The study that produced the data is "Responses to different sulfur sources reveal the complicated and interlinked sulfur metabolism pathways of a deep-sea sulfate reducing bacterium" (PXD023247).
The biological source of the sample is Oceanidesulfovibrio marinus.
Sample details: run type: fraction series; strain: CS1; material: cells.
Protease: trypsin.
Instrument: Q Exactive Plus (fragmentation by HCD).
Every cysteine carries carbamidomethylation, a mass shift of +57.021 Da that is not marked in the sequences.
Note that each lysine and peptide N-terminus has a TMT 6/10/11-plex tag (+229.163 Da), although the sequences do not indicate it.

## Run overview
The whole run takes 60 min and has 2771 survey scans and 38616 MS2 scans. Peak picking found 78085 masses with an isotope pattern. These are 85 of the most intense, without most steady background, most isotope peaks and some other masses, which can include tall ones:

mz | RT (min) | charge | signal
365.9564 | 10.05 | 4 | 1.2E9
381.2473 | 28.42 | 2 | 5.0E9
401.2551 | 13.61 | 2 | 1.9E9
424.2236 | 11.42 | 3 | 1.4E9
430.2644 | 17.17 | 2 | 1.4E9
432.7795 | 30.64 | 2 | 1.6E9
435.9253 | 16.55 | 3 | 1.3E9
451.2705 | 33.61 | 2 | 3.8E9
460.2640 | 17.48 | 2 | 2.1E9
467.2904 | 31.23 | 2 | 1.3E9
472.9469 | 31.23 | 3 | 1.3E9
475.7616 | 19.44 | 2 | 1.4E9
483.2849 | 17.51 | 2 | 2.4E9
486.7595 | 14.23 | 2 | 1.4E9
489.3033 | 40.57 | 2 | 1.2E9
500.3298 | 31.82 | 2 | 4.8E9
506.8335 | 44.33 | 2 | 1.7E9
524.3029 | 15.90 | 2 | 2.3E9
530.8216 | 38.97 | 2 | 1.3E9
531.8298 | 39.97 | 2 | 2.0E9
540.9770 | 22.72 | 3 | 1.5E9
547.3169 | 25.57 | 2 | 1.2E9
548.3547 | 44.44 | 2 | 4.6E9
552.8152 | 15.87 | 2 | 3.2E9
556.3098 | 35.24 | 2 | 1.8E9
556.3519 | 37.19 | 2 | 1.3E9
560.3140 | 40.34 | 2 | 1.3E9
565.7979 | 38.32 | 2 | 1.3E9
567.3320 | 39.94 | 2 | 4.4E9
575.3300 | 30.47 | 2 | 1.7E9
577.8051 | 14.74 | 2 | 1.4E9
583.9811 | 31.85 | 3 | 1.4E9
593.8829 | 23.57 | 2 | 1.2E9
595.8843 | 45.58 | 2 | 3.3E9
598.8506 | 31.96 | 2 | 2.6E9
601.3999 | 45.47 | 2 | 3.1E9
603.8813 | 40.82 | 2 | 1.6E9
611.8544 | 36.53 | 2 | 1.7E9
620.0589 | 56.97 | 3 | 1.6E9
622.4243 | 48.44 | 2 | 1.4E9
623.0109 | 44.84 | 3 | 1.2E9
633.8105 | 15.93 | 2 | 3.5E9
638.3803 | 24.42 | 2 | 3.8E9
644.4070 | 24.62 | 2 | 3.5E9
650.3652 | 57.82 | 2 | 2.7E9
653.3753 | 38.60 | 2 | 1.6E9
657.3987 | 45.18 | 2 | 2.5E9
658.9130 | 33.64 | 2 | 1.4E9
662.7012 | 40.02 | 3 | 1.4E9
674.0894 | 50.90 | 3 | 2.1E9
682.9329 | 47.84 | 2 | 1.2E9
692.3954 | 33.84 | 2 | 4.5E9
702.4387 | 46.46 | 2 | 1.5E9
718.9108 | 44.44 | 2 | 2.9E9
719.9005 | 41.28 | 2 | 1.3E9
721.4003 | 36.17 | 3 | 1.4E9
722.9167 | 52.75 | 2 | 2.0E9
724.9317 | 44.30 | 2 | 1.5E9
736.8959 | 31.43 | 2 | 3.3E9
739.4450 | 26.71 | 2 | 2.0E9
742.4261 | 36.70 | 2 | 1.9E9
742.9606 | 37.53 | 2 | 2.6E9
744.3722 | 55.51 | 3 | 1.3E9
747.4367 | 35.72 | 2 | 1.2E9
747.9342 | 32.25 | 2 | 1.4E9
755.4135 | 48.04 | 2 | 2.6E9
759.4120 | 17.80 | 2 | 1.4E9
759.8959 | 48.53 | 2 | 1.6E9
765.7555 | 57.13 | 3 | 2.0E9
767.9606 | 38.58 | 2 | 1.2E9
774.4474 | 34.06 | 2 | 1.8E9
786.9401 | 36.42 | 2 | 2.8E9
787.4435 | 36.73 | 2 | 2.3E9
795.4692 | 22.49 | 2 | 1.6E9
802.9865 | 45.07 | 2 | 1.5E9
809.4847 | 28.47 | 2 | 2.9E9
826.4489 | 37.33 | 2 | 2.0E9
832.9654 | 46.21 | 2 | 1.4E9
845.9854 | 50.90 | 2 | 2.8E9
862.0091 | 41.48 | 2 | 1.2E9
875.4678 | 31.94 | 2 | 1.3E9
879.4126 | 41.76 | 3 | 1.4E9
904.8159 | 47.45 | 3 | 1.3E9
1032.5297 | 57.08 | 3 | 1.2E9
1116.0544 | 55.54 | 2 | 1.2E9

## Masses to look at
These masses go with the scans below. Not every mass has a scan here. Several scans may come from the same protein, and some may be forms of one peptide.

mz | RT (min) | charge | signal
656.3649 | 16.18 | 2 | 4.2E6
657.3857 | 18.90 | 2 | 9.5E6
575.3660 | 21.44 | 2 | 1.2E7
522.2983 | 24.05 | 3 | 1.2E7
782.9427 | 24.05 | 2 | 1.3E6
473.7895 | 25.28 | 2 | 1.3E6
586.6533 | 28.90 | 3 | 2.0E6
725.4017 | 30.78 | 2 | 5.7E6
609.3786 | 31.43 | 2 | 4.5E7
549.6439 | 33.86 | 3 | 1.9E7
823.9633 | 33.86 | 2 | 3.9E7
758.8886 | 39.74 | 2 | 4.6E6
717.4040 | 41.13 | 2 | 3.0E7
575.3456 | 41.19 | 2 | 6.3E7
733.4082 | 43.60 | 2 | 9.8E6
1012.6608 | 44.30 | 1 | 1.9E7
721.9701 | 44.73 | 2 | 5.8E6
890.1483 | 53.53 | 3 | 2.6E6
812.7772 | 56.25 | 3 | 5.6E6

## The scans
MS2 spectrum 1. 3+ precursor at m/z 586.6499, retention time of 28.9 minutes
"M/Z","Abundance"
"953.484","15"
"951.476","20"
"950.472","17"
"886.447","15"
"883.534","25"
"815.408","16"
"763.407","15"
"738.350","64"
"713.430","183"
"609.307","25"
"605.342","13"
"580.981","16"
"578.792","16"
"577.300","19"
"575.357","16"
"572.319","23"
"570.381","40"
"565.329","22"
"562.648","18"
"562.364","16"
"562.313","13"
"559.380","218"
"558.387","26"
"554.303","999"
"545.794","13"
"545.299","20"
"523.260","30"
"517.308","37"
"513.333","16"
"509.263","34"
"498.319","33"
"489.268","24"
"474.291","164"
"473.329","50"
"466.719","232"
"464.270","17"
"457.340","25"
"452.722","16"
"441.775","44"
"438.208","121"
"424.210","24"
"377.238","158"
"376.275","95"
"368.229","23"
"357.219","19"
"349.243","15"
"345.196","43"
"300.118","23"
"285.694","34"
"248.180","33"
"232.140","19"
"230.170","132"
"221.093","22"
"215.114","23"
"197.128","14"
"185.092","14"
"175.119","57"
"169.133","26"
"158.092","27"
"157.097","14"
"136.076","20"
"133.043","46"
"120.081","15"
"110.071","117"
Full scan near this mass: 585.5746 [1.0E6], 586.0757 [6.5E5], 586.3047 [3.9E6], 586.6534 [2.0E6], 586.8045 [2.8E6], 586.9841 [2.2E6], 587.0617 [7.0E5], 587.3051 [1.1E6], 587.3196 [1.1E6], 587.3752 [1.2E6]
Ranked matches:
1. YSEEHGLPVTIAGR, probability 0.99
Explained peaks: [(466.719, "b6++"), (713.430, "y7+"), (230.170, "intact tag"), (438.208, "b5++"), (110.071, "imm(H)"), (738.350, "b4+"), (175.119, "y1+"), (517.308, "y5+"), (523.260, "b7++"), (158.092, "y1-NH3+"), (883.534, "y9+"), (609.307, "b3+"), (215.114, "y2-NH3+"), (136.076, "imm(Y)"), (232.140, "y2+"), (357.219, "y7++"), (580.981, "prec-NH3+++")]

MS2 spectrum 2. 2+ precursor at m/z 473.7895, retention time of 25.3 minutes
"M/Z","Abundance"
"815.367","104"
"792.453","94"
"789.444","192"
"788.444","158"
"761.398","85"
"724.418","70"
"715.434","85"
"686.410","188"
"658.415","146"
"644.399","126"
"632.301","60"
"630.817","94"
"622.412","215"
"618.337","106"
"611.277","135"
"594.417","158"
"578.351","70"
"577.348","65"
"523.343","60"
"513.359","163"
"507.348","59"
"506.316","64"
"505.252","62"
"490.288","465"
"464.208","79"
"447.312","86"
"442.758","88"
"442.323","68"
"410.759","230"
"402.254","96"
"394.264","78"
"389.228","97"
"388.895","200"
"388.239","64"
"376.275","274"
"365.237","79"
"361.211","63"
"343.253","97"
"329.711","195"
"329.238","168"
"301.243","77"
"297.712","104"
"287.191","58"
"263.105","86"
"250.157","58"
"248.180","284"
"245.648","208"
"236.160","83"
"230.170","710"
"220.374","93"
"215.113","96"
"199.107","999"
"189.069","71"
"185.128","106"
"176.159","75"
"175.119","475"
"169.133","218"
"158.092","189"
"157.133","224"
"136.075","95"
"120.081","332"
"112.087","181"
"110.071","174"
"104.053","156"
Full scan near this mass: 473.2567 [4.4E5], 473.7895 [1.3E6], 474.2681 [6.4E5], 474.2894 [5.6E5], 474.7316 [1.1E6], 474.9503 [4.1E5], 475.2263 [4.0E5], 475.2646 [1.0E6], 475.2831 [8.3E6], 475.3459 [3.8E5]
Ranked matches:
1. VIAMAGR, probability 0.99
Explained peaks: [(230.170, "intact tag"), (175.119, "y1+"), (158.092, "y1-NH3+"), (112.087, "imm(R-NH3)"), (329.238, "b1+"), (513.359, "b3+"), (104.053, "imm(M)"), (644.399, "b4+"), (618.337, "y6+"), (215.113, "y2-NH3+"), (715.434, "b5+"), (301.243, "a1+"), (442.323, "b2+"), (505.252, "y5+")]

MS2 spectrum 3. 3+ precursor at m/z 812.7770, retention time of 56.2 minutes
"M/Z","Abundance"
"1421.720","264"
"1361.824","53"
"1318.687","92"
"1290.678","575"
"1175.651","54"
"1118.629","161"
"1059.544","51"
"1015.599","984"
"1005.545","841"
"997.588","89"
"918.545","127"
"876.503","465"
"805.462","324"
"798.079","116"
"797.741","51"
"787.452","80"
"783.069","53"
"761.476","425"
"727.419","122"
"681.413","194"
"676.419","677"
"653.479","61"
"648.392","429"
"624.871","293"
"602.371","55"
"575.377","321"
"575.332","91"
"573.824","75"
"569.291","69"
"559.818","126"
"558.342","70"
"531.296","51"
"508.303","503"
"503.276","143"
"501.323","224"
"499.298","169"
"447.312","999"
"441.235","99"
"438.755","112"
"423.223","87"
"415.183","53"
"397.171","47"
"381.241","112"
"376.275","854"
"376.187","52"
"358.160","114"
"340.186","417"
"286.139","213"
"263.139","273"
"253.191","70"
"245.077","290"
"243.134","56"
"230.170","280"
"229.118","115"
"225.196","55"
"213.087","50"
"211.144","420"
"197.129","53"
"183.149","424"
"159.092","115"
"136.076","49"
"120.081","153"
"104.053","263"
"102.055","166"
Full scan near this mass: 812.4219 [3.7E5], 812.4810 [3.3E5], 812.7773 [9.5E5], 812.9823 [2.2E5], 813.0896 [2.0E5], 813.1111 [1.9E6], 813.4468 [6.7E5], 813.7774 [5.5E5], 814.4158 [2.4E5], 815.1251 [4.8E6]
Ranked matches:
1. GTLFLDEIGDMPLETQAK, probability 0.99
Explained peaks: [(447.312, "y2+"), (1015.599, "y7+"), (376.275, "y1+"), (1005.545, "b7+"), (676.419, "y4+"), (1290.678, "b10+"), (508.303, "y7++"), (876.503, "b6+"), (648.392, "b4+"), (761.476, "b5+"), (183.149, "internal-PL-CO"), (211.144, "internal-PL"), (340.186, "internal-PLE"), (805.462, "y5+"), (575.377, "y3+"), (245.077, "internal-DE"), (230.170, "intact tag"), (1421.720, "b11+"), (104.053, "imm(M)"), (501.323, "b3+"), (286.139, "internal-IGD"), (499.298, "y7-H2O++"), (102.055, "imm(E)"), (1118.629, "b8+"), (120.081, "imm(F)"), (918.545, "y6+"), (229.118, "internal-LD"), (358.160, "internal-LDE"), (441.235, "internal-PLET"), (1318.687, "y10+"), (997.588, "y7-H2O+"), (787.452, "y5-H2O+"), (573.824, "y8++"), (558.342, "y3-NH3+"), (569.291, "internal-PLETQ"), (243.134, "internal-EI"), (1175.651, "b9+"), (415.183, "internal-DEIG"), (376.187, "internal-FLD")]

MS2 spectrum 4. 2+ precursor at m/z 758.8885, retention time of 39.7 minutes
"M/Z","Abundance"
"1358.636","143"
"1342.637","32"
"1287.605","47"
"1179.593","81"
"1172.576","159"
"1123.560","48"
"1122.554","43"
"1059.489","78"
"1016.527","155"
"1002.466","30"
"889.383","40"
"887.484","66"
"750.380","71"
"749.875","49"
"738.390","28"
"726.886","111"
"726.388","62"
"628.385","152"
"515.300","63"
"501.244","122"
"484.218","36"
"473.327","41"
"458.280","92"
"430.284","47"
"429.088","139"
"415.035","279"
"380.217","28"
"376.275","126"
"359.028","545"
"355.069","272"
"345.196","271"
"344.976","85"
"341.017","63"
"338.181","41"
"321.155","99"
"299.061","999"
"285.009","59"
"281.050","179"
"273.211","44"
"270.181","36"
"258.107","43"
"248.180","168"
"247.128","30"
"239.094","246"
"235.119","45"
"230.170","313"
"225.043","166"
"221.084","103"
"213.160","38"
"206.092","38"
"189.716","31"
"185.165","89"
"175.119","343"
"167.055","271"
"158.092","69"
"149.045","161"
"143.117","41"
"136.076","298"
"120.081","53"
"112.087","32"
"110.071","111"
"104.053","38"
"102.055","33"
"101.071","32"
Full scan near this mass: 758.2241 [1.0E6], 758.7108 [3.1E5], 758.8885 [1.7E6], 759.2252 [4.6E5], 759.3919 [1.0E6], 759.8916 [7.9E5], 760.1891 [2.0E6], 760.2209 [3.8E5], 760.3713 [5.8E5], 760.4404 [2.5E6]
Ranked matches:
1. DLGLMQEYYR, probability 0.99
Explained peaks: [(175.119, "y1+"), (230.170, "intact tag"), (136.076, "imm(Y)"), (345.196, "b1+"), (1172.576, "y9+"), (1016.527, "b7+"), (628.385, "b4+"), (501.244, "y3+"), (321.155, "y2-NH3+"), (458.280, "b2+"), (1179.593, "b8+"), (1059.489, "y8+"), (750.380, "prec-H2O++ M+1"), (158.092, "y1-NH3+"), (887.484, "b6+"), (515.300, "b3+"), (749.875, "prec-H2O++"), (430.284, "a2+"), (338.181, "y2+"), (889.383, "y6+"), (104.053, "imm(M)"), (484.218, "y3-NH3+"), (102.055, "imm(E)"), (101.071, "imm(Q)"), (112.087, "imm(R-NH3)"), (1002.466, "y7+")]

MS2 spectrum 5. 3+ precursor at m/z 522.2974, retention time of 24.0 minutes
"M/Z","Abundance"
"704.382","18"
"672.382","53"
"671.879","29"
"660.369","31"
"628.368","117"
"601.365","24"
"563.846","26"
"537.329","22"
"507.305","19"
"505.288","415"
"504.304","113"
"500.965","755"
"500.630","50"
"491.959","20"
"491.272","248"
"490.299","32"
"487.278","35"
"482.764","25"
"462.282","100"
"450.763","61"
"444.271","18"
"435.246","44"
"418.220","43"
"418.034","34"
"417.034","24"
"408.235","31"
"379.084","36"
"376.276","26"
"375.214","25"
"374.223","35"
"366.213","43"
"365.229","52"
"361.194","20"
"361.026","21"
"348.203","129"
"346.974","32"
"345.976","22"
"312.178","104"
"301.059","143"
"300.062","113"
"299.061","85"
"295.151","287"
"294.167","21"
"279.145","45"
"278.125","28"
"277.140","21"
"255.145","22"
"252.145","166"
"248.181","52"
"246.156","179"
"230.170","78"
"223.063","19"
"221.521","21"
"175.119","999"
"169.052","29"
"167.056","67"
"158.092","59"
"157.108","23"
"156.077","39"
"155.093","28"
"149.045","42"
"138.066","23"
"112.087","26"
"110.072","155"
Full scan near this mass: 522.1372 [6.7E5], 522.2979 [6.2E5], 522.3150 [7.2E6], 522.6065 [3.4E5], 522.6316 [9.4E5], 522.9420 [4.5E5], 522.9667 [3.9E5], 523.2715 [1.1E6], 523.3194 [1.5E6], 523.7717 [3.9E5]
Ranked matches:
1. M(ox)DKDLLEAR, probability 0.95
Explained peaks: [(175.119, "y1+"), (500.965, "prec-CH4SO+++"), (246.156, "y2+"), (230.170, "intact tag"), (158.092, "y1-NH3+"), (660.369, "b7++"), (112.087, "imm(R-NH3)"), (482.764, "b4++"), (601.365, "y5+"), (157.108, "y1-H2O+"), (537.329, "y7++")]

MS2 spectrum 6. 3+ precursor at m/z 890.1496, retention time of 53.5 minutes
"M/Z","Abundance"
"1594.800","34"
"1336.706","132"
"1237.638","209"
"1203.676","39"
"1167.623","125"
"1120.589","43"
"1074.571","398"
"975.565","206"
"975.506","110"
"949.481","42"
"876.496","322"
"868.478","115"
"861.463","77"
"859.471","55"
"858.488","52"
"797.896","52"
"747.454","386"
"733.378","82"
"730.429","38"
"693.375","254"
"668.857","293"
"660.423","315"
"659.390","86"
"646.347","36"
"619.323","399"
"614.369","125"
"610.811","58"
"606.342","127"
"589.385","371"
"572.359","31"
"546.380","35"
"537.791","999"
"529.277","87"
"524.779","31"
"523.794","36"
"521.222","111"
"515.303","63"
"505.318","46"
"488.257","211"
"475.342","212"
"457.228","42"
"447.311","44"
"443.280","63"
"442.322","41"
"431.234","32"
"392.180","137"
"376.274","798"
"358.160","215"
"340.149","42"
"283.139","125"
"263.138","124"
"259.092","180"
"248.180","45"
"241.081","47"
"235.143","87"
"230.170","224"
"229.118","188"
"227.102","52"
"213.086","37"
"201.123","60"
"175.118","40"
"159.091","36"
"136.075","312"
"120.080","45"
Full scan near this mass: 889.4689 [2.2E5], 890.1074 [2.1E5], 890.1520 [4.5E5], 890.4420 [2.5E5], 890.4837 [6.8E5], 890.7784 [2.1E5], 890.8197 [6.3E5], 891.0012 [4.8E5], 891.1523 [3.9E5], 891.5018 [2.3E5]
Ranked matches:
1. NVYSPANVYVEEVVESANVK, probability 0.99
Explained peaks: [(376.274, "y1+"), (1074.571, "b8+"), (747.454, "y5+"), (589.385, "y3+"), (876.496, "y6+"), (660.423, "y4+"), (136.075, "imm(Y)"), (693.375, "b4+"), (230.170, "intact tag"), (358.160, "internal-VEE"), (475.342, "y2+"), (1237.638, "b9+"), (975.565, "y7+"), (229.118, "internal-VE"), (259.092, "internal-EE"), (392.180, "internal-YVE"), (1336.706, "b10+"), (606.342, "b3+"), (283.139, "internal-PAN"), (263.138, "internal-VY"), (521.222, "internal-YVEE"), (975.506, "b7+"), (235.143, "internal-VY-CO"), (861.463, "b6+"), (443.280, "b2+"), (201.123, "internal-VE-CO"), (859.471, "y6-NH3+"), (858.488, "y6-H2O+"), (241.081, "internal-EE-H2O"), (340.149, "internal-VEE-H2O"), (457.228, "internal-VEEV"), (1203.676, "y9+"), (730.429, "y5-NH3+"), (1594.800, "b12+"), (572.359, "y3-NH3+")]

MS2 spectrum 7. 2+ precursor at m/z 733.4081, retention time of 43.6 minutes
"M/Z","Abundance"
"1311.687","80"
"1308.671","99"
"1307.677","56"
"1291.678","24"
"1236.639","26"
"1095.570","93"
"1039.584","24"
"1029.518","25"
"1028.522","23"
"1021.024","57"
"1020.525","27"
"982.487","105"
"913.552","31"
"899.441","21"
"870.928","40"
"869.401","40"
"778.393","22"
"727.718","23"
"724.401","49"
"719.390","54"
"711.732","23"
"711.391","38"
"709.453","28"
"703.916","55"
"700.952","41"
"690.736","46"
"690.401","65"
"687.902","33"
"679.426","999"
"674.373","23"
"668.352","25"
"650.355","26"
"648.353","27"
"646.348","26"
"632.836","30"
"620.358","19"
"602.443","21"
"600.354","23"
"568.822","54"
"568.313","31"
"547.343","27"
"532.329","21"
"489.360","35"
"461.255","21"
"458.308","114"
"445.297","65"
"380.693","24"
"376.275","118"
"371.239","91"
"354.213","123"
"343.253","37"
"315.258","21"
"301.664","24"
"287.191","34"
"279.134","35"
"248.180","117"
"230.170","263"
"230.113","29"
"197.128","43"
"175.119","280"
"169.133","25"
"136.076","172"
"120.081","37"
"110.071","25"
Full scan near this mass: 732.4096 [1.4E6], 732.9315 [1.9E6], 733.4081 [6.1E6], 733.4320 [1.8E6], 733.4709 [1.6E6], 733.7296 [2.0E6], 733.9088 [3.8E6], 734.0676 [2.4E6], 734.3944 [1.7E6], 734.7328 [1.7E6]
Ranked matches:
1. GSSFTCLIPVR, probability 0.99
Explained peaks: [(175.119, "y1+"), (230.170, "intact tag"), (354.213, "y3-NH3+"), (982.487, "b7+"), (1095.570, "b8+"), (371.239, "y3+"), (724.401, "prec-H2O++"), (869.401, "b6+"), (120.081, "imm(F)"), (287.191, "b1+"), (461.255, "b3+")]

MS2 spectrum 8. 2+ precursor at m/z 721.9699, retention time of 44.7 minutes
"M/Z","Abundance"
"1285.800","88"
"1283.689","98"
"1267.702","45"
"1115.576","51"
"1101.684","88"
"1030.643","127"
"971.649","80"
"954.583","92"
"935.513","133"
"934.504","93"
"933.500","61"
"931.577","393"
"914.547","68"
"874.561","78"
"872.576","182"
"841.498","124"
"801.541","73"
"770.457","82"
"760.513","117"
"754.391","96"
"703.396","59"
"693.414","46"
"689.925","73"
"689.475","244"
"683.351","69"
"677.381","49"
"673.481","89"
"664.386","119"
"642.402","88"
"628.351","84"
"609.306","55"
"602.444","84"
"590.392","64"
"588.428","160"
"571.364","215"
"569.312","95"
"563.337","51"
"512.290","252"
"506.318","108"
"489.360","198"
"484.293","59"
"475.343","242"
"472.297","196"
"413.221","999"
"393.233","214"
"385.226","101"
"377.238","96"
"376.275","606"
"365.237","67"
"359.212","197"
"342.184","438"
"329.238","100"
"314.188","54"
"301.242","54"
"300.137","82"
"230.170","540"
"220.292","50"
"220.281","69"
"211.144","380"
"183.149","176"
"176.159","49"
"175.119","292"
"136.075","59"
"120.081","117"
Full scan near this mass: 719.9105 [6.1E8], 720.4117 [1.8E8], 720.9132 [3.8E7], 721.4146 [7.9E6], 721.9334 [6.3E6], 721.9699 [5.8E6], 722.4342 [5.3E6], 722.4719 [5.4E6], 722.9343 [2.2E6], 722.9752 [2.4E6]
Ranked matches:
1. ELVAQAILK, probability 0.99
Explained peaks: [(376.275, "y1+"), (230.170, "intact tag"), (571.364, "b3+"), (489.360, "y2+"), (359.212, "b1+"), (472.297, "b2+"), (872.576, "y6+"), (841.498, "b6+"), (954.583, "b7+"), (673.481, "y4+"), (642.402, "b4+"), (602.444, "y3+"), (770.457, "b5+"), (971.649, "y7+"), (801.541, "y5+")]

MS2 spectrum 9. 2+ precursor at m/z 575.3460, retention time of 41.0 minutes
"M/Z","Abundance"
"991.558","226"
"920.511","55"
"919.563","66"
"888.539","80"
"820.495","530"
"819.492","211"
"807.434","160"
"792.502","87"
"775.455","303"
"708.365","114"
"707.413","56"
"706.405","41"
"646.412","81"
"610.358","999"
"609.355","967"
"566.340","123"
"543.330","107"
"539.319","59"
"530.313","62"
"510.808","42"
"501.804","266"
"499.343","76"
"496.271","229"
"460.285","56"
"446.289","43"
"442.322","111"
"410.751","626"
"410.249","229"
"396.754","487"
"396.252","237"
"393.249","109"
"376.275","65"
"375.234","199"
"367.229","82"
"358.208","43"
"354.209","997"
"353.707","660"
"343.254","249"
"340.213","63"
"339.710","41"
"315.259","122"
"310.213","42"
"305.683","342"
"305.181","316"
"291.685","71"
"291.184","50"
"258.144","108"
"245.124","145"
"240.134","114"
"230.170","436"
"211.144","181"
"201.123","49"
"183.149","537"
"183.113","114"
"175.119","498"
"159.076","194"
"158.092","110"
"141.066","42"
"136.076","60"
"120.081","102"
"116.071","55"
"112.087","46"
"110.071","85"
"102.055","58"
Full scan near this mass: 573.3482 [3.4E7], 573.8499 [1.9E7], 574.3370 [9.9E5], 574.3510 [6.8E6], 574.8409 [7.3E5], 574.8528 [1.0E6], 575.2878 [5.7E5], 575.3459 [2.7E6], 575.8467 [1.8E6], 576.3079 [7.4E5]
Ranked matches:
1. LVGFEISR, probability 0.99
Explained peaks: [(175.119, "y1+"), (230.170, "intact tag"), (775.455, "b5+"), (343.254, "b1+"), (375.234, "y3+"), (807.434, "y7+"), (245.124, "y2-NH3+"), (566.340, "prec-H2O++"), (315.259, "a1+"), (708.365, "y6+"), (442.322, "b2+"), (158.092, "y1-NH3+"), (120.081, "imm(F)"), (646.412, "b4+"), (888.539, "b6+"), (499.343, "b3+"), (102.055, "imm(E)"), (112.087, "imm(R-NH3)"), (358.208, "y3-NH3+")]

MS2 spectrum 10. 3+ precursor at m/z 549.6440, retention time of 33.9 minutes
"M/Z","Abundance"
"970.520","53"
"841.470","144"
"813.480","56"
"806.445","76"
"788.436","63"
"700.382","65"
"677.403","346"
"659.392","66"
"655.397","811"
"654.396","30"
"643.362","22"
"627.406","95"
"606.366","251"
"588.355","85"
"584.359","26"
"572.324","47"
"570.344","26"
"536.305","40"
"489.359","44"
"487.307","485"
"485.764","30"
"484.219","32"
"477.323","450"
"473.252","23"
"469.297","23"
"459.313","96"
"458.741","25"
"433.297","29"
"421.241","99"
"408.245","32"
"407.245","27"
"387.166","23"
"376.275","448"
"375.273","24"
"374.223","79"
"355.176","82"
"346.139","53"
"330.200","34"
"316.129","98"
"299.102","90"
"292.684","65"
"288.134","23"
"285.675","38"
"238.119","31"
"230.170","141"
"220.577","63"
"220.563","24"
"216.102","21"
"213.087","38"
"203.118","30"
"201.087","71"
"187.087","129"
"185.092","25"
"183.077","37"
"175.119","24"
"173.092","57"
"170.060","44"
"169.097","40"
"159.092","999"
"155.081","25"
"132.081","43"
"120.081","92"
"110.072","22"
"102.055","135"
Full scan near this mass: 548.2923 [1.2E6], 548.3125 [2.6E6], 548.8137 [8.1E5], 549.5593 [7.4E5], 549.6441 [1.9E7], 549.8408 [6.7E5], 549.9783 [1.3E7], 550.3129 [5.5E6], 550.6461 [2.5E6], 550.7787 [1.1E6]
Ranked matches:
1. GSIPAWEAETK, probability 0.99
Explained peaks: [(159.092, "imm(W)"), (655.397, "b5+"), (487.307, "b3+"), (477.323, "y2+"), (376.275, "y1+"), (677.403, "y4+"), (606.366, "y3+"), (841.470, "b6+"), (230.170, "intact tag"), (102.055, "imm(E)"), (316.129, "internal-WE"), (459.313, "a3+"), (627.406, "a5+"), (588.355, "y3-H2O+"), (355.176, "internal-PAW"), (374.223, "b2+"), (806.445, "y5+"), (201.087, "internal-EA"), (659.392, "y4-H2O+"), (788.436, "y5-H2O+"), (173.092, "internal-EA-CO"), (813.480, "a6+"), (970.520, "b7+"), (169.097, "internal-PA"), (183.077, "internal-EA-H2O"), (330.200, "y4-H2O++"), (484.219, "internal-PAWE"), (584.359, "b4+"), (288.134, "internal-WE-CO"), (469.297, "b3-H2O+"), (387.166, "internal-AWE")]

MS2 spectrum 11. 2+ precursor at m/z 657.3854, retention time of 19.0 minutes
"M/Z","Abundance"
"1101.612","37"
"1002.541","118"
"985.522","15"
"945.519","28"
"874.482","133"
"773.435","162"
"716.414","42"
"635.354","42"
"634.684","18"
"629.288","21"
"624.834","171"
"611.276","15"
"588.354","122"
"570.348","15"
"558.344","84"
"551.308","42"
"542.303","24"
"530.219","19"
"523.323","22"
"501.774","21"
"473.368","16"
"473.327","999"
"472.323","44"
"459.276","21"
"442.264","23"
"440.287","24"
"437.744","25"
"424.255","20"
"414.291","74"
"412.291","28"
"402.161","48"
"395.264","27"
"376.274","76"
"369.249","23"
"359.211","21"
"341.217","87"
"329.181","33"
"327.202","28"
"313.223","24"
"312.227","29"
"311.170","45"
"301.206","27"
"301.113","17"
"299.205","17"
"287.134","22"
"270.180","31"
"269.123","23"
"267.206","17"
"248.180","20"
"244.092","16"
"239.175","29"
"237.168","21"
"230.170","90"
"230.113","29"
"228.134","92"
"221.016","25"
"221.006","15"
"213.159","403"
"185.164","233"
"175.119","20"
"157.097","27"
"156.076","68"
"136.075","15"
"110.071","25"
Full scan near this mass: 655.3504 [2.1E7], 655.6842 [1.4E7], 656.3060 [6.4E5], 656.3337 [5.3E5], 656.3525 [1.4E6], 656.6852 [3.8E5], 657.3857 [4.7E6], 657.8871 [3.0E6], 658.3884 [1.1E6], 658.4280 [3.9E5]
Ranked matches: no confident match

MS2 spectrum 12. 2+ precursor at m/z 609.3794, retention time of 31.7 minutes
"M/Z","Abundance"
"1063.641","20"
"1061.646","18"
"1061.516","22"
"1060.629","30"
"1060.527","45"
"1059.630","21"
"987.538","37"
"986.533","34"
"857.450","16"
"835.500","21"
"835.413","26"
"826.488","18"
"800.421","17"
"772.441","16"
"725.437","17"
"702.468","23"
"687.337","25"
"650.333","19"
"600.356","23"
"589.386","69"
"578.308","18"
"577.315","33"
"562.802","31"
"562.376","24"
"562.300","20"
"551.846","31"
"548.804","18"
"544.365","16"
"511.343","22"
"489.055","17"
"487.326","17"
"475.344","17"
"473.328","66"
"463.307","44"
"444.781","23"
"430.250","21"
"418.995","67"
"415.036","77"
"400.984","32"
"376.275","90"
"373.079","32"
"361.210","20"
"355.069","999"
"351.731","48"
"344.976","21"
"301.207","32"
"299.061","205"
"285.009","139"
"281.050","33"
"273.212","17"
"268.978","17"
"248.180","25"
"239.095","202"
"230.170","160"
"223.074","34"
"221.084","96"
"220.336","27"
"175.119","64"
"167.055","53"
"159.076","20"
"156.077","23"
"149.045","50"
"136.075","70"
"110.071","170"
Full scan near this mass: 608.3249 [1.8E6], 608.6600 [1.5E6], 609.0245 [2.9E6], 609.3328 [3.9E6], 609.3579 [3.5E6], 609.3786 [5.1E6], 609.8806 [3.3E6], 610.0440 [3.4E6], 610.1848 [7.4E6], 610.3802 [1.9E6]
Ranked matches:
1. AEGLLEK, probability 0.90
Explained peaks: [(230.170, "intact tag"), (376.275, "y1+"), (301.207, "b1+"), (600.356, "b4+"), (430.250, "b2+"), (273.212, "a1+")]

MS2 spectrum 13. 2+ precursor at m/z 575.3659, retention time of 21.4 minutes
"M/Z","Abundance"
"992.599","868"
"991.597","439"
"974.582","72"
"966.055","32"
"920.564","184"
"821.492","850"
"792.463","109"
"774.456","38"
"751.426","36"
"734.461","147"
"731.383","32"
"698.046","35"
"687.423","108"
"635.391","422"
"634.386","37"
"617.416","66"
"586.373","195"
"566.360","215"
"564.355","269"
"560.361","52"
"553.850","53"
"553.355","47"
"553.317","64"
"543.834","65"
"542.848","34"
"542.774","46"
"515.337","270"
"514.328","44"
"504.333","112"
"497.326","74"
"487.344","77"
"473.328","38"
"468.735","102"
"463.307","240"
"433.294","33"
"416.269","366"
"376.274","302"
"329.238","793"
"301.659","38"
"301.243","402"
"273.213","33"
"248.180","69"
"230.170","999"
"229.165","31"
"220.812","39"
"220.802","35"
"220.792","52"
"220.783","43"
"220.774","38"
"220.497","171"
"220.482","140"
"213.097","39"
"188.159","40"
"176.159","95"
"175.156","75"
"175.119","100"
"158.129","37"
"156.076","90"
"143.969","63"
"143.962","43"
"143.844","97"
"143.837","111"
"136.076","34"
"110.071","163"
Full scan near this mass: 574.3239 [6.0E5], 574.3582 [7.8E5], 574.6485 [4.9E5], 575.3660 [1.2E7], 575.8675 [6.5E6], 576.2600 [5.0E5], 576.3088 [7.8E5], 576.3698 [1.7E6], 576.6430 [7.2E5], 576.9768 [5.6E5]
Ranked matches:
1. VSVATSK, probability 0.99
Explained peaks: [(230.170, "intact tag"), (821.492, "y6+"), (329.238, "b1+"), (635.391, "y4+"), (301.243, "a1+"), (416.269, "b2+"), (376.274, "y1+"), (515.337, "b3+"), (564.355, "y3+"), (463.307, "y2+"), (566.360, "prec-H2O++"), (586.373, "b4+"), (734.461, "y5+"), (687.423, "b5+"), (487.344, "a3+"), (497.326, "b3-H2O+"), (774.456, "b6+")]

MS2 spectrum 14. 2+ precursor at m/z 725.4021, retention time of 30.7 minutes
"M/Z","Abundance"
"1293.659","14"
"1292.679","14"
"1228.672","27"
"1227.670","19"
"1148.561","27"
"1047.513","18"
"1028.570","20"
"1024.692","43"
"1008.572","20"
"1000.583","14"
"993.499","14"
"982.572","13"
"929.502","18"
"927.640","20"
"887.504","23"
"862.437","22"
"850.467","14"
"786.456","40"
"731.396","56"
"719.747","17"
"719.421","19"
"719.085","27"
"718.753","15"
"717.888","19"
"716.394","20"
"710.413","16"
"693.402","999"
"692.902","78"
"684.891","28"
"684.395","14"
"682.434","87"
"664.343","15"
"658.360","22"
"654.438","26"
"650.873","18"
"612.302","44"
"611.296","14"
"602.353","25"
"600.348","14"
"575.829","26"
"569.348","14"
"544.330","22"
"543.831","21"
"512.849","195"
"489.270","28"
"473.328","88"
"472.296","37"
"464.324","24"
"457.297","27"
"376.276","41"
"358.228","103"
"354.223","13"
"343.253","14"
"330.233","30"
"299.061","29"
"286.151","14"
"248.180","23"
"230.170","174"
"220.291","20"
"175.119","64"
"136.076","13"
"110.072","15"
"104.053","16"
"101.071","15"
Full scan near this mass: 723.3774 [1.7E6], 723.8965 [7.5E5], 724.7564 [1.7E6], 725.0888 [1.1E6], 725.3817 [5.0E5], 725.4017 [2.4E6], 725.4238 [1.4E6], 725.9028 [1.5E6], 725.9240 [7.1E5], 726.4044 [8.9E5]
Ranked matches:
1. QVSLETLM(ox)QR, probability 0.90
Explained peaks: [(693.402, "prec-CH4SO++"), (230.170, "intact tag"), (358.228, "b1+"), (175.119, "y1+"), (786.456, "b5+"), (330.233, "a1+"), (457.297, "b2+"), (887.504, "b6+"), (544.330, "b3+"), (1028.570, "y9-CH4SO+"), (716.394, "prec-H2O++"), (929.502, "y8-CH4SO+"), (104.053, "imm(M)"), (101.071, "imm(Q)"), (664.343, "y5+"), (286.151, "y2-NH3+"), (1000.583, "b7+"), (600.348, "y5-CH4SO+"), (993.499, "y8+"), (982.572, "b7-H2O+")]
Looks chimeric with: QMIEMQGTPPKPK (3+), giving y1+ 376.276, y2+ 473.328, b2+ 489.270, b3+ 602.353, b4+ 731.396, b5+ 862.437, y4+ 927.640, y5+ 1024.692, b7+ 1047.513, b8+ 1148.561

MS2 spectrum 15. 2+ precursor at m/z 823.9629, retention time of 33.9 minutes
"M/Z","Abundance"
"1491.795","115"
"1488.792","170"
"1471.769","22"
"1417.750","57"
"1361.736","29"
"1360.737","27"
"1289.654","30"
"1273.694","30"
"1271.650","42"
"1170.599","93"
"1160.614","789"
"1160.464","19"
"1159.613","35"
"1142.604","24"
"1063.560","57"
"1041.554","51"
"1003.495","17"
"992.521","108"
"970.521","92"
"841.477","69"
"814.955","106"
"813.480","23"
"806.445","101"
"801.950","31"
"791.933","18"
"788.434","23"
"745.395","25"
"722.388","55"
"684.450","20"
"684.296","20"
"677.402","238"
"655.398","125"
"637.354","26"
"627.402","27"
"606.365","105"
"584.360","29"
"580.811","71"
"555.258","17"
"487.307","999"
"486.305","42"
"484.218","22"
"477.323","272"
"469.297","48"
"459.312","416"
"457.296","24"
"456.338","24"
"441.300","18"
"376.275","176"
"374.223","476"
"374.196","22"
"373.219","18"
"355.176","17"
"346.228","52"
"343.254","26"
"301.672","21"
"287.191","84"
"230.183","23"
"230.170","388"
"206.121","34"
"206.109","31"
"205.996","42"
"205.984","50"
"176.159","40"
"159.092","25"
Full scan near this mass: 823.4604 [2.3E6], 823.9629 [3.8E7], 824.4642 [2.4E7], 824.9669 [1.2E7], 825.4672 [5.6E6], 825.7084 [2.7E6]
The same neutral mass as scan 10, in a different charge state and at about the same time. Shared peaks include that scan's b5+, b6+, b7+, y1+, y2+, y3+, y4+ and y5+.
Ranked matches:
1. GSIPAWEAETK, probability 0.99
Explained peaks: [(487.307, "b3+"), (1160.614, "y8+"), (374.223, "b2+"), (459.312, "a3+"), (230.170, "intact tag"), (477.323, "y2+"), (677.402, "y4+"), (376.275, "y1+"), (655.398, "b5+"), (992.521, "y6+"), (814.955, "prec-H2O++"), (606.365, "y3+"), (806.445, "y5+"), (1170.599, "b9+"), (970.521, "b7+"), (287.191, "b1+"), (580.811, "y8++"), (841.477, "b6+"), (1063.560, "y7+"), (346.228, "a2+"), (1041.554, "b8+"), (469.297, "b3-H2O+"), (1271.650, "b10+"), (1273.694, "y9+"), (584.360, "b4+"), (1361.736, "y10+ M+1"), (627.402, "a5+"), (1360.737, "y10+"), (637.354, "y9++"), (159.092, "imm(W)"), (1142.604, "y8-H2O+"), (813.480, "a6+"), (788.434, "y5-H2O+"), (484.218, "internal-PAWE"), (684.296, "internal-PAWEAE"), (555.258, "internal-PAWEA"), (355.176, "internal-PAW")]

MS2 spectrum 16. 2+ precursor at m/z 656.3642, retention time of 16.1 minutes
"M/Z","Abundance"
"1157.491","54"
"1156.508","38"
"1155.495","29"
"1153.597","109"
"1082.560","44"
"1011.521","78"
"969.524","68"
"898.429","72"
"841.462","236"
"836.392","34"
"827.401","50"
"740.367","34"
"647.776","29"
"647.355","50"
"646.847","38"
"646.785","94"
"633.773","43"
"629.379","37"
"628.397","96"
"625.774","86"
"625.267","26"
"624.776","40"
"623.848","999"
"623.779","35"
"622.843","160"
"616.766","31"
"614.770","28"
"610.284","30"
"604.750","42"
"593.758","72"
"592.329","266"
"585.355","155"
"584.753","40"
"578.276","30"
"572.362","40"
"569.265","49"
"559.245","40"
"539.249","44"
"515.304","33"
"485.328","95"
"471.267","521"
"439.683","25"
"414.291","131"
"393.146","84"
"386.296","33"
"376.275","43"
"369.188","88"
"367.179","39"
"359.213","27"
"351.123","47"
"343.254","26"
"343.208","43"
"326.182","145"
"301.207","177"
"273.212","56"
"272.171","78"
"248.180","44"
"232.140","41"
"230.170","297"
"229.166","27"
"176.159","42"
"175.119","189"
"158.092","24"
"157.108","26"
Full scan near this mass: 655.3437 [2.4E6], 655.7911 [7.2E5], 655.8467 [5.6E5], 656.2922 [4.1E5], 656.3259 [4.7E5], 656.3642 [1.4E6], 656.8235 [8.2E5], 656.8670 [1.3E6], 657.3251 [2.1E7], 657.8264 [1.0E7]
Ranked matches:
1. AIASGPDGAPAR, probability 0.99
Explained peaks: [(471.267, "y5+"), (230.170, "intact tag"), (841.462, "b7+"), (175.119, "y1+"), (301.207, "b1+"), (326.182, "y3-NH3+"), (414.291, "b2+"), (485.328, "b3+"), (1011.521, "y11+"), (898.429, "y10+"), (969.524, "b9+"), (273.212, "a1+"), (647.355, "prec-H2O++"), (827.401, "y9+"), (569.265, "y6-NH3+"), (343.208, "y3+"), (572.362, "b4+"), (629.379, "b5+"), (740.367, "y8+"), (386.296, "a2+"), (157.108, "y1-H2O+"), (158.092, "y1-NH3+")]

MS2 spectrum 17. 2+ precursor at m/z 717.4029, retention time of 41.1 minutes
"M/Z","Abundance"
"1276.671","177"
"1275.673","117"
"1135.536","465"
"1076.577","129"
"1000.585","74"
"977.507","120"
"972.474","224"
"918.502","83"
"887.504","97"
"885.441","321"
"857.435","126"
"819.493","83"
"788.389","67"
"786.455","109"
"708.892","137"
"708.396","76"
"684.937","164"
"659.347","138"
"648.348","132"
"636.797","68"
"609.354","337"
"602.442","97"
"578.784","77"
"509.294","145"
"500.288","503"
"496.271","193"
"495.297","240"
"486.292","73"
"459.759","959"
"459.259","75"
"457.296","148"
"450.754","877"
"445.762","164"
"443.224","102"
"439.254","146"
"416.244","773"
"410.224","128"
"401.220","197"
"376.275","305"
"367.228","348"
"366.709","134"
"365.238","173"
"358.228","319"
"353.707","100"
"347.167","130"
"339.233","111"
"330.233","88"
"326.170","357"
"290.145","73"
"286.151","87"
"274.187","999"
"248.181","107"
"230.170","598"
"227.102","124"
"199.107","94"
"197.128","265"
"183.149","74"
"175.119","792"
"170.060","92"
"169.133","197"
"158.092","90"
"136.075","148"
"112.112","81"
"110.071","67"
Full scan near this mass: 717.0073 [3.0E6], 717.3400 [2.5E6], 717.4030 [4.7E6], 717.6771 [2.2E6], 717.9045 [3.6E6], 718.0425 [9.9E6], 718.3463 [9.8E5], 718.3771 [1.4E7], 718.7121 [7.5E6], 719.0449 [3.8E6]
Against scan 14, the neutral mass is about 16.00 Da lighter. The peaks in common include that scan's b1+, b2+, b5+, b6+, b7+ and y1+. Moved by the same mass: scan 14's y5+ to 648.348, y8+ to 977.507.
Ranked matches:
1. QVSLETLMQR, probability 0.99
Explained peaks: [(175.119, "y1+"), (230.170, "intact tag"), (358.228, "b1+"), (457.296, "b2+"), (708.892, "prec-NH3++"), (648.348, "y5+"), (1076.577, "y9+"), (977.507, "y8+"), (786.455, "b5+"), (887.504, "b6+"), (158.092, "y1-NH3+"), (330.233, "a1+"), (286.151, "y2-NH3+"), (708.396, "prec-H2O++"), (1000.585, "b7+")]

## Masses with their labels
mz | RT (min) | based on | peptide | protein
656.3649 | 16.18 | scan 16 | AIASGPDGAPAR | rlmD
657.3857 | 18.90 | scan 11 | unlabelled | -
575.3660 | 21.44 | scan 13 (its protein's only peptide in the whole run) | VSVATSK | Probable membrane transporter protein (A0A6P1ZFU7) (rests on one peptide)
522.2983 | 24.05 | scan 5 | M(ox)DKDLLEAR | DUF342 domain-containing protein (A0ABX6NFN3)
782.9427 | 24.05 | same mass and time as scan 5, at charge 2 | M(ox)DKDLLEAR | DUF342 domain-containing protein (A0ABX6NFN3)
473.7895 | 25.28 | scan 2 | VIAMAGR | DUF342 domain-containing protein (A0ABX6NFN3)
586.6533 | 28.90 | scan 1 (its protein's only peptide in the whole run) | YSEEHGLPVTIAGR | HhH-GPD domain-containing protein (A0ABX6NLH2) (rests on one peptide)
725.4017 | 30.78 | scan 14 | QVSLETLM(ox)QR | DUF342 domain-containing protein (A0ABX6NFN3)
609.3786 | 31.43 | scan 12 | AEGLLEK | histidine kinase (A0ABX6NGT2)
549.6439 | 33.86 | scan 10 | GSIPAWEAETK | rlmD
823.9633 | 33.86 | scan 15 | GSIPAWEAETK | rlmD
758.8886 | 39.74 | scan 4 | DLGLMQEYYR | rlmD
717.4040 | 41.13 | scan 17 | QVSLETLMQR | DUF342 domain-containing protein (A0ABX6NFN3)
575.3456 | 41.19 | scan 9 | LVGFEISR | rlmD
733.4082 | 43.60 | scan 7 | GSSFTCLIPVR | histidine kinase (A0ABX6NGT2)
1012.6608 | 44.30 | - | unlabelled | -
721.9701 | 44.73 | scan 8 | ELVAQAILK | HAMP domain-containing protein (A0A6P1ZG45)
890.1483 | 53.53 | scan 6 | NVYSPANVYVEEVVESANVK | DUF342 domain-containing protein (A0ABX6NFN3)
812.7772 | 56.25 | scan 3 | GTLFLDEIGDMPLETQAK | HAMP domain-containing protein (A0A6P1ZG45)

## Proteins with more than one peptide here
- Scans 2, 5, 6, 14 and 17: 4 peptides of DUF342 domain-containing protein (E8L03_05490, A0ABX6NFN3). These scans cover residues 55-63, 96-105, 429-448 and 506-512 of its 671 residues.
- Scans 3 and 8: 2 peptides of HAMP domain-containing protein (DQK91_13425, A0A6P1ZG45). These scans cover residues 161-169 and 220-237 of its 439 residues.
- Scans 4, 9, 10, 15 and 16: 4 peptides of 23S rRNA (Uracil(1939)-C(5))-methyltransferase RlmD (rlmD, A0ABX6NH68). These scans cover residues 191-201, 333-344, 346-353 and 438-447 of its 472 residues.
- Scans 7 and 12: 2 peptides of histidine kinase (E8L03_10560, A0ABX6NGT2). These scans cover residues 369-375 and 730-740 of its 743 residues.